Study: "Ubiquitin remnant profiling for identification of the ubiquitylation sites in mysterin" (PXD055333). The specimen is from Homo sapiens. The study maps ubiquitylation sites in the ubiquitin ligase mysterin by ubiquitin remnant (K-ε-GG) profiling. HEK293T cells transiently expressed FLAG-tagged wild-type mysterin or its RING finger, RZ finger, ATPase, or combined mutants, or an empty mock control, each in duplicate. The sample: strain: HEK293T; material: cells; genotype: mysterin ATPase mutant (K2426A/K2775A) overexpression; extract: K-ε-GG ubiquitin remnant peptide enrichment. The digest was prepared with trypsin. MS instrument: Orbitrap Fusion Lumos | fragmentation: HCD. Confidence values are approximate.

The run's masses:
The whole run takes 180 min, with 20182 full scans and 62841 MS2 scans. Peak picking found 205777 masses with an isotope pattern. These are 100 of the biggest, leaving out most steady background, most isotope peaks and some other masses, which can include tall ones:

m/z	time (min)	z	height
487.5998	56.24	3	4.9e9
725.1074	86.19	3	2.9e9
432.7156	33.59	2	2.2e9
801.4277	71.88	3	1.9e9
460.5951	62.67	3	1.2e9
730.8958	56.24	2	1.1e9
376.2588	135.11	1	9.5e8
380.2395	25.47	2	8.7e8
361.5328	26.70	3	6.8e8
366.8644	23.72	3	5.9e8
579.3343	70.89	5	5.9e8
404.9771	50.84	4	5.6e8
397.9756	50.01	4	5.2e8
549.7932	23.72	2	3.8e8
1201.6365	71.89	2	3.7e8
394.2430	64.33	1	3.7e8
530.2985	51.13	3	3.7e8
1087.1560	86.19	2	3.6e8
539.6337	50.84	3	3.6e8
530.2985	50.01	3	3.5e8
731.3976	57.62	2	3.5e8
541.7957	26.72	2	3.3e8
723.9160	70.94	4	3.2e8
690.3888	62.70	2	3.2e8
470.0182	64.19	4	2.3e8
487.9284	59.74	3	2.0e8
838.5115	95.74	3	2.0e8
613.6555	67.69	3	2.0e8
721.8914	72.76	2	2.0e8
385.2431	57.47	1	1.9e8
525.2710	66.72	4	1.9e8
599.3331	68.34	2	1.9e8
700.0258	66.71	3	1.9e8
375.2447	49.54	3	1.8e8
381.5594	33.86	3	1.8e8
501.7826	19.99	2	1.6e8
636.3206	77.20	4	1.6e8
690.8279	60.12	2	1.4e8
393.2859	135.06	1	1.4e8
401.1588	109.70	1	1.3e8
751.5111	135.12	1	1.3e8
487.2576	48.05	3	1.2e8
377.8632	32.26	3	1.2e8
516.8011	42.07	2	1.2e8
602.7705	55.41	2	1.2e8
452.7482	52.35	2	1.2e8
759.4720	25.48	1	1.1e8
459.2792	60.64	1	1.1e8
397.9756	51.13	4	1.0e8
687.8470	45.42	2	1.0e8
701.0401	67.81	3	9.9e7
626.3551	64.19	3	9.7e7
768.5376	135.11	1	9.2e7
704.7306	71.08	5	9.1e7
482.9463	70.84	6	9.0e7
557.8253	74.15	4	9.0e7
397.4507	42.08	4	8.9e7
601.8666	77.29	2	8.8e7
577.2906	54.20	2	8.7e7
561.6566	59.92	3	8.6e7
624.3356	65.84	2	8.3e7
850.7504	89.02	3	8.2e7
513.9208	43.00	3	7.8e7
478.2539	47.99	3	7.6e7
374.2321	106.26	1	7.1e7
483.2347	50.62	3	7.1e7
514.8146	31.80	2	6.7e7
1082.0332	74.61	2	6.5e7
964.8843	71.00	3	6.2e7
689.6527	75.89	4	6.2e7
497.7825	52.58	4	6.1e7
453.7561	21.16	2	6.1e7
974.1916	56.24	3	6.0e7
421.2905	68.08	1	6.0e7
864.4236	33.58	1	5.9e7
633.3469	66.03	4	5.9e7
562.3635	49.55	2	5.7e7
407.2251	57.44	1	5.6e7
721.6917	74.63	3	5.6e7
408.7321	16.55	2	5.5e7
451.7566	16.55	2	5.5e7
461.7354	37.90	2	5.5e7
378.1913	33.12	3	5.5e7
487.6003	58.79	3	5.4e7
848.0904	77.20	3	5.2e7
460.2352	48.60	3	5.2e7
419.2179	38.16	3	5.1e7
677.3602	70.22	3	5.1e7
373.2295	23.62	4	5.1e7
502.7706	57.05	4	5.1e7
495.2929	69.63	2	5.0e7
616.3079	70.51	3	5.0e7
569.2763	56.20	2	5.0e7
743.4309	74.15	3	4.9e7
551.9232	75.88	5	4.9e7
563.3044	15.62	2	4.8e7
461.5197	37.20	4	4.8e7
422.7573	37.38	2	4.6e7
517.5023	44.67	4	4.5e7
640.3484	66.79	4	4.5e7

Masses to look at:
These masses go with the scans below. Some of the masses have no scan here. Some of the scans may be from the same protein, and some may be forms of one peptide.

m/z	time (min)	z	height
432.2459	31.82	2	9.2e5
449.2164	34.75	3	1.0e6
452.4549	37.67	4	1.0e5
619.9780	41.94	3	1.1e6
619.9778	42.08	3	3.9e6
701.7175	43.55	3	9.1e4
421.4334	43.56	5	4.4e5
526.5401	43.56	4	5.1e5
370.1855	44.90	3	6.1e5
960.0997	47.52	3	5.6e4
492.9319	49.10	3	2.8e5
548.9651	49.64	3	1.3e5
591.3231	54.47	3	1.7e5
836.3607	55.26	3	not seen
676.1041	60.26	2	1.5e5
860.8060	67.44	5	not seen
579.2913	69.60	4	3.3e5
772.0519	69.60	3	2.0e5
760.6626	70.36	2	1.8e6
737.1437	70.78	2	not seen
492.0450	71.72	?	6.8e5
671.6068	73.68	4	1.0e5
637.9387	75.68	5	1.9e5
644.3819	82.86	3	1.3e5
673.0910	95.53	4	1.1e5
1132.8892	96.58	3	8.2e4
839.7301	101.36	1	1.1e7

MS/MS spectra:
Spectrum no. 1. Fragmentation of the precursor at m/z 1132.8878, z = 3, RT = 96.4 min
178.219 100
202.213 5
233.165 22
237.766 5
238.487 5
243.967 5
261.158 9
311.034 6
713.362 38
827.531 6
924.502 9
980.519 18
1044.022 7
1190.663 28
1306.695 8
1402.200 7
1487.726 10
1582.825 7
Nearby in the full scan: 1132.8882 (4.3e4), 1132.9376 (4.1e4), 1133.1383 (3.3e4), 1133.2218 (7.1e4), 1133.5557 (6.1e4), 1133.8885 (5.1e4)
Assigned peaks: -
ID: not identified

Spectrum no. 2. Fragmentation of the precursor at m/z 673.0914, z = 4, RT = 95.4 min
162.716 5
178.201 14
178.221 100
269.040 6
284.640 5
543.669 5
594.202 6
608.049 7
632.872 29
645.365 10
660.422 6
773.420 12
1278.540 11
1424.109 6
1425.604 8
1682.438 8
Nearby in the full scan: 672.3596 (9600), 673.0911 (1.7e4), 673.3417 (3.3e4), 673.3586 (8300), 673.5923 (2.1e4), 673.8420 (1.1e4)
Assigned peaks: 645.37 is y4, 773.42 is y5 +Q, 632.87 is y10(2+), 1278.54 is b10, 1425.60 is b11 +F
ID: FSEAEHWLDYFPPLAIQDLK[GG]R
Posterior probability: 60%

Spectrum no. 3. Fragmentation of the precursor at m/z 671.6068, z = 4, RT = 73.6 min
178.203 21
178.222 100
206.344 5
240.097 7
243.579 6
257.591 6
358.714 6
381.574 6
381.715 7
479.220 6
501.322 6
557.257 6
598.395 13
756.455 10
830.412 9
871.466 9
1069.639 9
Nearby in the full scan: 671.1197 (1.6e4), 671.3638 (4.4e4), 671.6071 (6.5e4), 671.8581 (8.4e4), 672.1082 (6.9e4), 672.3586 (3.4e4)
Assigned peaks: 598.40 is y6, 756.46 is y8 +AS, 1069.64 is y10 +AK[GG], 830.41 is b8, 240.10 is b2-18
ID: EQGVTFPAIGSQAAEQAK[GG]ASPALVAK
Posterior probability: 60%

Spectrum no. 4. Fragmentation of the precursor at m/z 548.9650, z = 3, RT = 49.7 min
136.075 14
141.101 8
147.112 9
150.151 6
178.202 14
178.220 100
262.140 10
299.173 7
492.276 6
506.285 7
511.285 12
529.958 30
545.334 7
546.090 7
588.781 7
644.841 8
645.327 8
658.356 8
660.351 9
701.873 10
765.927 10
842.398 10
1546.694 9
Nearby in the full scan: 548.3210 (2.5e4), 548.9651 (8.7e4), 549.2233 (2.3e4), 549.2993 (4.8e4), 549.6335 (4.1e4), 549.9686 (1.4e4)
Assigned peaks: 147.11 is y1 +K, 262.14 is y2 +D, 545.33 is y5 +GII, 660.35 is y6 +D, 658.36 is y12(2+), 701.87 is y13(2+) +S
ID: K[GG]SVEEGKIDGIIDK
Posterior probability: 85%

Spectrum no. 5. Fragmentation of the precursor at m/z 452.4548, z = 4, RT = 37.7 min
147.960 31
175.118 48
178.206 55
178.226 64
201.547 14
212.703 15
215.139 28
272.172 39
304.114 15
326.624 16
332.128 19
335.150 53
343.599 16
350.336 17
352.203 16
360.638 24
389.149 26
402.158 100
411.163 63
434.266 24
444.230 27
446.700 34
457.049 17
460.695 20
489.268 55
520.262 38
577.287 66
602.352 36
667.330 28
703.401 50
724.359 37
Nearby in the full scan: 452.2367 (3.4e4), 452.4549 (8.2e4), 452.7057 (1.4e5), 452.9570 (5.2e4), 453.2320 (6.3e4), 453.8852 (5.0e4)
Assigned peaks: 175.12 is y1 +R, 335.15 is y2 +C[Carbamidomethyl], 577.29 is y3 +K[GG], 724.36 is y4 +F, 332.13 is b6(2+), 360.64 is b7(2+) +G, 411.16 is b8(2+) +T, 460.70 is b9(2+) +V, 402.16 is b8-18(2+)
ID: HDGSHEGTVYFK[GG]C[Carbamidomethyl]R
Posterior probability: 99%

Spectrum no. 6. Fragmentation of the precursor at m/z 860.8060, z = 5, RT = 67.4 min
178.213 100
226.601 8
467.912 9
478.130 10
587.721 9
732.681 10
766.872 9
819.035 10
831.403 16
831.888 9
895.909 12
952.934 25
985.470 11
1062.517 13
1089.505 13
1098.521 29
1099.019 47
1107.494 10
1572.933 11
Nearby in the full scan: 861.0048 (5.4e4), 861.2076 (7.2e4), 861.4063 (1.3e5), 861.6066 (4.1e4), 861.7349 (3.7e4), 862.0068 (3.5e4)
Assigned peaks: 985.47 is y8, 1098.52 is y19(2+), 732.68 is y19(3+), 766.87 is b14(2+), 831.40 is b15(2+) +E, 895.91 is b16(2+) +E, 952.93 is b17(2+) +N, 1089.51 is y19-18(2+), 1099.02 is y19(2+) iso1
ID: VDLHTSGEHSELVQEENLSPGTQTPSNDK[GG]ASMLQEYSK
Posterior probability: 60%

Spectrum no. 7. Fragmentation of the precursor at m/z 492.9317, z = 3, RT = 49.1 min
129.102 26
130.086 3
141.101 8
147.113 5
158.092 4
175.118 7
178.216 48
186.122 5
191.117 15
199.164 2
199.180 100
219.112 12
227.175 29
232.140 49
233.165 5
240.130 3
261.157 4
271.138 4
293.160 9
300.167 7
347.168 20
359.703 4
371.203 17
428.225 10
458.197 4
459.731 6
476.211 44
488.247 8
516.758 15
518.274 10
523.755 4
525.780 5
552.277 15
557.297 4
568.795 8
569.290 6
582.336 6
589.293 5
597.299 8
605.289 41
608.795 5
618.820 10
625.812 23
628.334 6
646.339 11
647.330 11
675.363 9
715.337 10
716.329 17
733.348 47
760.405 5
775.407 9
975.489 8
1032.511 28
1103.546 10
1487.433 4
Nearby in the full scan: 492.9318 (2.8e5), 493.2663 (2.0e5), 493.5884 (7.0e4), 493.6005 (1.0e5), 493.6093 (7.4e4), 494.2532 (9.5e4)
Assigned peaks: -
ID: no confident match

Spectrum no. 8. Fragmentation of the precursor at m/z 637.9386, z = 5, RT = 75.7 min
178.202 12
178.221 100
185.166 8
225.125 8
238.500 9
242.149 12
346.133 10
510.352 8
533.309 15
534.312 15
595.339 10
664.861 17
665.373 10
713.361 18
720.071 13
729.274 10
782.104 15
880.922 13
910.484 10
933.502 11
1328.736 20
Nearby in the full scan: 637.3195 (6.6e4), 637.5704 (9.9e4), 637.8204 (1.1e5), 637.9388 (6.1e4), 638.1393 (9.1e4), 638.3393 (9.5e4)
Assigned peaks: 533.31 is y5, 664.86 is y12(2+), 782.10 is y20(3+), 729.27 is b7
ID: NAGNEQDLGIQYK[GG]ALKPEVDKLNIMAAK
Posterior probability: 30%
Alternative assignments: NAGNEQDLGIQYKALK[GG]PEVDKLNIMAAK [30%]
The doubt is over which residue is modified.

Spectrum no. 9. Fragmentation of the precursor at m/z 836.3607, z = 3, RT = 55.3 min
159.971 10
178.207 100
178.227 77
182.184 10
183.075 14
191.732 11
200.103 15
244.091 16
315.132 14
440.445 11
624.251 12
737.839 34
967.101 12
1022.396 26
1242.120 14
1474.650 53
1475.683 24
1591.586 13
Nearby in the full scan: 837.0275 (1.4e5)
Assigned peaks: 1022.40 is y10, 737.84 is y13(2+) +PLK[GG], 200.10 is b2 +AQ, 315.13 is b3 +D, 624.25 is y11-17(2+), 183.08 is b2-17, 244.09 is internal-DGA
ID: AQDGAAMEMQPLK[GG]SEEGGDGDEK
Posterior probability: 60%

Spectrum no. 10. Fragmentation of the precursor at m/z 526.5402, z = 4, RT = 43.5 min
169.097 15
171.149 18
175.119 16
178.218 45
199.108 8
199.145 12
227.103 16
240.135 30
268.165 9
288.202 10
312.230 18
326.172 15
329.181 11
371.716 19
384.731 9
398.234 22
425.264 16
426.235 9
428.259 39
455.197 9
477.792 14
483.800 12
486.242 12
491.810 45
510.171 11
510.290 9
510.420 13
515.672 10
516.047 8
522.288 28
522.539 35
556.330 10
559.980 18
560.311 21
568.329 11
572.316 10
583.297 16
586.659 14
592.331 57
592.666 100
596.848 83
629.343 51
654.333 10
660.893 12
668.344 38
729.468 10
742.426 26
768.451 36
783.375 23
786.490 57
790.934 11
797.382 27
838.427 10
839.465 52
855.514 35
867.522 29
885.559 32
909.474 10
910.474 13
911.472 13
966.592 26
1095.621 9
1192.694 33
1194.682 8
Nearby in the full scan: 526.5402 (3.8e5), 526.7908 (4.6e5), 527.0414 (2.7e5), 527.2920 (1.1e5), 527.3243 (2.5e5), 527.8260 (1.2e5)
Assigned peaks: 175.12 is y1 +R, 288.20 is y2 +L, 425.26 is y3 +H, 768.45 is y5 +K[GG]T, 384.73 is y5(2+), 867.52 is y6 +V, 966.59 is y7 +V, 483.80 is y7(2+), 1095.62 is y8 +E, 1192.69 is y9 +P, 596.85 is y9(2+), 398.23 is y9(3+), 660.89 is y10(2+) +K, 790.93 is y12(2+) +ME, 839.47 is y13(2+) +P, 559.98 is y13(3+), 592.33 is y14(3+) +P, 329.18 is b3 +KEA, 426.24 is b4 +P, 654.33 is b6 +PM, 783.38 is b7 +E, 911.47 is b8 +K, 668.34 is b12(2+), 560.31 is b14(3+) +K[GG]T, 240.14 is b2-18, 522.29 is parent-17(4+), 169.10 is internal-AP, 199.11 is internal-PE-28, 227.10 is internal-PE, 326.17 is internal-PEV, 455.20 is internal-PPME, 486.24 is internal-PMEK, 583.30 is internal-PPMEK, 522.54 is parent-17(4+) iso1, 592.67 is y14(3+) iso1
ID: KEAPPMEKPEVVK[GG]THLR
Posterior probability: 99%
Likely also present: VVLIGGKPDR (2+), giving 199.15 is b2, 312.23 is b3, 572.32 is y5, 629.34 is y6, 742.43 is y7, 855.51 is y8

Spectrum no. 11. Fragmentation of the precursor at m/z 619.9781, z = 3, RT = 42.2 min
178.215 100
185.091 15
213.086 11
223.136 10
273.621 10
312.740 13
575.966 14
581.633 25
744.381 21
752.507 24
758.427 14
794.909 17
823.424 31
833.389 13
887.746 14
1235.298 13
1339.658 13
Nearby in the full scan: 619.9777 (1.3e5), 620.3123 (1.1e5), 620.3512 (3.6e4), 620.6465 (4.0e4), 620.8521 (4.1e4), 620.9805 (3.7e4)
Assigned peaks: 833.39 is y7, 744.38 is y12(2+), 794.91 is y13(2+) +T, 823.42 is y14(2+) +G, 581.63 is y15(3+) +P, 213.09 is b2 +DP, 185.09 is a2
ID: DPGTVANKK[GG]EEEDLAK
Posterior probability: 45%
Alternative assignments: DPGTVANK[GG]KEEEDLAK [45%]
The doubt is over which residue is modified.

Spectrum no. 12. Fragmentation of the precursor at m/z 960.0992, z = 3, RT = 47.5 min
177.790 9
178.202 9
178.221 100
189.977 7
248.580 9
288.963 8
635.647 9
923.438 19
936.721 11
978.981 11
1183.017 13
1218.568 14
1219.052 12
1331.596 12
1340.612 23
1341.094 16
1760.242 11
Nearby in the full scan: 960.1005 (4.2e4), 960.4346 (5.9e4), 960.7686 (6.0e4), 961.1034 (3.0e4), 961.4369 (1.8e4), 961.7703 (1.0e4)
Assigned peaks: 923.44 is y16(2+), 1183.02 is y20(2+), 1218.57 is y21(2+) +A, 1331.60 is y24-17(2+)
ID: AQDGAAMEMQPLKSEEGGDGDEKDK[GG]K
Posterior probability: 20%
Alternative assignments: AQDGAAMEMQPLKSEEGGDGDEK[GG]DKK [20%]; AQDGAAMEMQPLK[GG]SEEGGDGDEKDKK [10%]; AQDGAAMEMQPLKSEEGGDGDEKDKK[GG] [10%]
The doubt is over which residue is modified.

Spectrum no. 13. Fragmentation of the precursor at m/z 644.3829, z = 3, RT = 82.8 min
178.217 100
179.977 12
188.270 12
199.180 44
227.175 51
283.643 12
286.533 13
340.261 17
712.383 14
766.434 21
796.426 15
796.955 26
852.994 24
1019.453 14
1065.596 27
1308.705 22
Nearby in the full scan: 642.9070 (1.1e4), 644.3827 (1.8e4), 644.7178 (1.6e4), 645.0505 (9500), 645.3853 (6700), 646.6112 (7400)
Assigned peaks: 766.43 is y6, 1065.60 is y8 +GK[GG], 1308.71 is y11 +DGA, 852.99 is y15(2+), 227.18 is b2 +IL, 340.26 is b3 +I, 199.18 is a2
ID: ILILGLDGAGK[GG]TTILYR
Posterior probability: 90%

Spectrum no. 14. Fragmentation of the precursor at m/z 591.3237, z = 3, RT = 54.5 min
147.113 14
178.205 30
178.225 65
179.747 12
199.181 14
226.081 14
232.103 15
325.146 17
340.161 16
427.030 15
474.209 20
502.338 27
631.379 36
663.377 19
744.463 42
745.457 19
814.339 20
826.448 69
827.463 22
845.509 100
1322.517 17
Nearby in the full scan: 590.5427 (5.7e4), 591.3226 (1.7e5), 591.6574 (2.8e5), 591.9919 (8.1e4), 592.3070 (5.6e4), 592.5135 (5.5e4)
Assigned peaks: 147.11 is y1 +K, 502.34 is y3 +K[GG]L, 631.38 is y4 +E, 744.46 is y5 +L, 845.51 is y6 +T
ID: INQQENSLTLEK[GG]LK
Posterior probability: 90%

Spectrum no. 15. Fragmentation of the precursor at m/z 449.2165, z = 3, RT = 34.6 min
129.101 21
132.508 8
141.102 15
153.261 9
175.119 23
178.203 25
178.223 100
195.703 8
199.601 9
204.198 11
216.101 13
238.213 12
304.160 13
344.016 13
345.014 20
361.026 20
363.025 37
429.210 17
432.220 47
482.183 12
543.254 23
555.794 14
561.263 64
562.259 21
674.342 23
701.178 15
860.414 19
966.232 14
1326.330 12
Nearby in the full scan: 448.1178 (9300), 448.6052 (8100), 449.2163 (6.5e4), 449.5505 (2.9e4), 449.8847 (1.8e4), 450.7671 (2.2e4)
Assigned peaks: 175.12 is y1 +R, 304.16 is y2 +E, 432.22 is y3 +Q, 561.26 is y4 +E, 674.34 is y5 +I, 860.41 is y7 +GE, 543.25 is b4, 216.10 is a2, 429.21 is internal-EK[GG]G
ID: NEK[GG]GEIEQER
Posterior probability: 99%

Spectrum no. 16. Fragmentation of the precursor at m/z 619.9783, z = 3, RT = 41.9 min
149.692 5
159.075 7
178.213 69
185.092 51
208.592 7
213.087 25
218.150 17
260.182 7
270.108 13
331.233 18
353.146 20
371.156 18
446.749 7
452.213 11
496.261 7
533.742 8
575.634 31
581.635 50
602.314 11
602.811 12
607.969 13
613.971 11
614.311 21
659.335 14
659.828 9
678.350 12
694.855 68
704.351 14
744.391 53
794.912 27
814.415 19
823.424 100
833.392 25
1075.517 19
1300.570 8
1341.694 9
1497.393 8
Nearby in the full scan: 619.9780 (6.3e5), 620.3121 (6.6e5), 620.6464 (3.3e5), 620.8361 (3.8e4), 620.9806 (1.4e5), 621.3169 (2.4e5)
Assigned peaks: 218.15 is y2 +AK, 331.23 is y3 +L, 704.35 is y6 +EED, 833.39 is y7 +E, 1075.52 is y8 +K[GG], 602.31 is y9(2+) +K, 659.34 is y10(2+) +N, 694.86 is y11(2+) +A, 744.39 is y12(2+) +V, 794.91 is y13(2+) +T, 823.42 is y14(2+) +G, 581.64 is y15(3+) +P, 213.09 is b2 +DP, 270.11 is b3 +G, 371.16 is b4 +T, 814.42 is y14-18(2+), 353.15 is b4-18, 452.21 is b5-18, 185.09 is a2, 613.97 is parent-18(3+), 159.08 is internal-GT, 602.81 is y9(2+) iso1, 614.31 is parent-18(3+) iso1
ID: DPGTVANKK[GG]EEEDLAK
Posterior probability: 85%
Alternative assignments: DPGTVANK[GG]KEEEDLAK [15%]
The doubt is over which residue is modified.

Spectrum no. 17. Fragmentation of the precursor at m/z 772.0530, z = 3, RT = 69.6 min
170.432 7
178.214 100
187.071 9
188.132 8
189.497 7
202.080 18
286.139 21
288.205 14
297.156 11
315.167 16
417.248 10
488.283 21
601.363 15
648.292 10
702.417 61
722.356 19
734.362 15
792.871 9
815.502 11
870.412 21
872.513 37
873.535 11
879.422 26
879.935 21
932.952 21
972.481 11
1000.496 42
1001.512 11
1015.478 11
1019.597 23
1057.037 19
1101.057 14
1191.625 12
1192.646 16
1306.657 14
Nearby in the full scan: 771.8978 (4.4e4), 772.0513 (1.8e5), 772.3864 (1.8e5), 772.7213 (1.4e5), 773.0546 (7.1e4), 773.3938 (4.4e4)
Assigned peaks: 288.21 is y2 +LR, 417.25 is y3 +E, 488.28 is y4 +A, 601.36 is y5 +L, 702.42 is y6 +T, 815.50 is y7 +I, 872.51 is y8 +G, 1019.60 is y9 +F, 1191.63 is y11 +GD, 1306.66 is y12 +D, 722.36 is y13(2+) +H, 879.42 is y16(2+) +EAN, 1000.50 is y17(2+) +K[GG], 1057.04 is y18(2+) +L, 202.08 is b2 +NS, 315.17 is b3 +L, 648.29 is b11(2+), 870.41 is y16-18(2+), 297.16 is b3-18
ID: NSLK[GG]EANHDGDFGITLAELR
Posterior probability: 99%

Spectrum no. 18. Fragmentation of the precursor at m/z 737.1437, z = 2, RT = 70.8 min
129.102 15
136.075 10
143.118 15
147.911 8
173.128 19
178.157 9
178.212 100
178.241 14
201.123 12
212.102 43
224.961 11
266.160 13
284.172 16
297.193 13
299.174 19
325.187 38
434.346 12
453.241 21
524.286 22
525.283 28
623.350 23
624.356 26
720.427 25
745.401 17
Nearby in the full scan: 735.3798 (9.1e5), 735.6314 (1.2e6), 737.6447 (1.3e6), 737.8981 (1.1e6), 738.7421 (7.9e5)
Assigned peaks: -
ID: no peptide assigned

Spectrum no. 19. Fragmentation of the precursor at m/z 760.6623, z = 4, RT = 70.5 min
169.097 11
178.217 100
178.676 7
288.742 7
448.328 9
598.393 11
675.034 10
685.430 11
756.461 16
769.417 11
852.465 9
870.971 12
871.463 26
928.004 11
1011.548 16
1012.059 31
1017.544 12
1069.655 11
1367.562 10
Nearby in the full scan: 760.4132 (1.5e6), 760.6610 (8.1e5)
Assigned peaks: 598.39 is y6, 685.43 is y7 +S, 756.46 is y8 +A, 1069.66 is y10 +AK[GG], 870.97 is y17(2+), 1011.55 is y20(2+) +PAI, 769.42 is b7, 1017.54 is b9 +TF, 852.47 is b8-18
ID: NLKEQGVTFPAIGSQAAEQAK[GG]ASPALVAK as its M+1 isotope
Posterior probability: 90%

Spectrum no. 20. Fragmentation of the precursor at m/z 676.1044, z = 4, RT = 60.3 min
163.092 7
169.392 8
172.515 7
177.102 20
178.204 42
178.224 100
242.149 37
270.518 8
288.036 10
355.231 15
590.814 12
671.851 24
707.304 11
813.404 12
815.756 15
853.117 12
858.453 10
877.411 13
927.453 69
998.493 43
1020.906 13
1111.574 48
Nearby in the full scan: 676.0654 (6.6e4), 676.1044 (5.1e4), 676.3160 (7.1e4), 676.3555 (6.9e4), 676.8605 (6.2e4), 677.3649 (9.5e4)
Assigned peaks: -
ID: no confident match

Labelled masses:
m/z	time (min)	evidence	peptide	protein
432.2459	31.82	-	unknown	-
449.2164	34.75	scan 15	NEK[GG]GEIEQER	ATP2B1 (or a close relative)
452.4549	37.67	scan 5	HDGSHEGTVYFK[GG]C[Carbamidomethyl]R	TBCE
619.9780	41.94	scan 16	DPGTVANKK[GG]EEEDLAK (site uncertain)	STAM
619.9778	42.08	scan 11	DPGTVANKK[GG]EEEDLAK (site uncertain)	STAM
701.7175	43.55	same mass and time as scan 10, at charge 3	KEAPPMEKPEVVK[GG]THLR	RPS15
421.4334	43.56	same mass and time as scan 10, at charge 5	KEAPPMEKPEVVK[GG]THLR	RPS15
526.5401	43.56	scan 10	KEAPPMEKPEVVK[GG]THLR	RPS15
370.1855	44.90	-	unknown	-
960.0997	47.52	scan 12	AQDGAAMEMQPLKSEEGGDGDEKDK[GG]K (only a guess)	ATP2B1, if the peptide is right
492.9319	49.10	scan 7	unknown	-
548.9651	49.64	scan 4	K[GG]SVEEGKIDGIIDK	SYAP1
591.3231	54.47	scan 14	INQQENSLTLEK[GG]LK	CENPF
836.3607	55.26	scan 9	AQDGAAMEMQPLK[GG]SEEGGDGDEK (uncertain)	ATP2B1, if the peptide is right
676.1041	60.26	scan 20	unknown	-
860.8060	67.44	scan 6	VDLHTSGEHSELVQEENLSPGTQTPSNDK[GG]ASMLQEYSK (uncertain)	ZNF281, if the peptide is right
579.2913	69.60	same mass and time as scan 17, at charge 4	NSLK[GG]EANHDGDFGITLAELR	ATP2B1
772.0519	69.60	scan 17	NSLK[GG]EANHDGDFGITLAELR	ATP2B1
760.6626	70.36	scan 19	NLKEQGVTFPAIGSQAAEQAK[GG]ASPALVAK as its M+1 isotope	STAM
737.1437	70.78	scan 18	unknown	-
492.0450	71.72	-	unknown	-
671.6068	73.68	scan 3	EQGVTFPAIGSQAAEQAK[GG]ASPALVAK (uncertain)	STAM, if the peptide is right
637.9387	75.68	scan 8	NAGNEQDLGIQYK[GG]ALKPEVDKLNIMAAK (only a guess)	CTNNA1, if the peptide is right
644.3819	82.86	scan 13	ILILGLDGAGK[GG]TTILYR	ARL1
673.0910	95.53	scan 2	FSEAEHWLDYFPPLAIQDLK[GG]R (uncertain)	LARS1, if the peptide is right
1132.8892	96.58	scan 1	unknown	-
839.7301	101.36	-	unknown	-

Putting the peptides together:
- Scans 11, 16 and 19: 2 peptides of Signal transducing adapter molecule 1 (STAM, Q92783). These scans cover residues 134-178 of its 540 residues. Scan 3 may belong here too.
- Scans 15 and 17: 2 peptides of Plasma membrane calcium-transporting ATPase 1 (ATP2B1, P20020). These scans cover residues 16-35 and 745-754 of its 1220 residues. 1 of the peptides could also come from a close relative. Scans 9 and 12 may belong here too.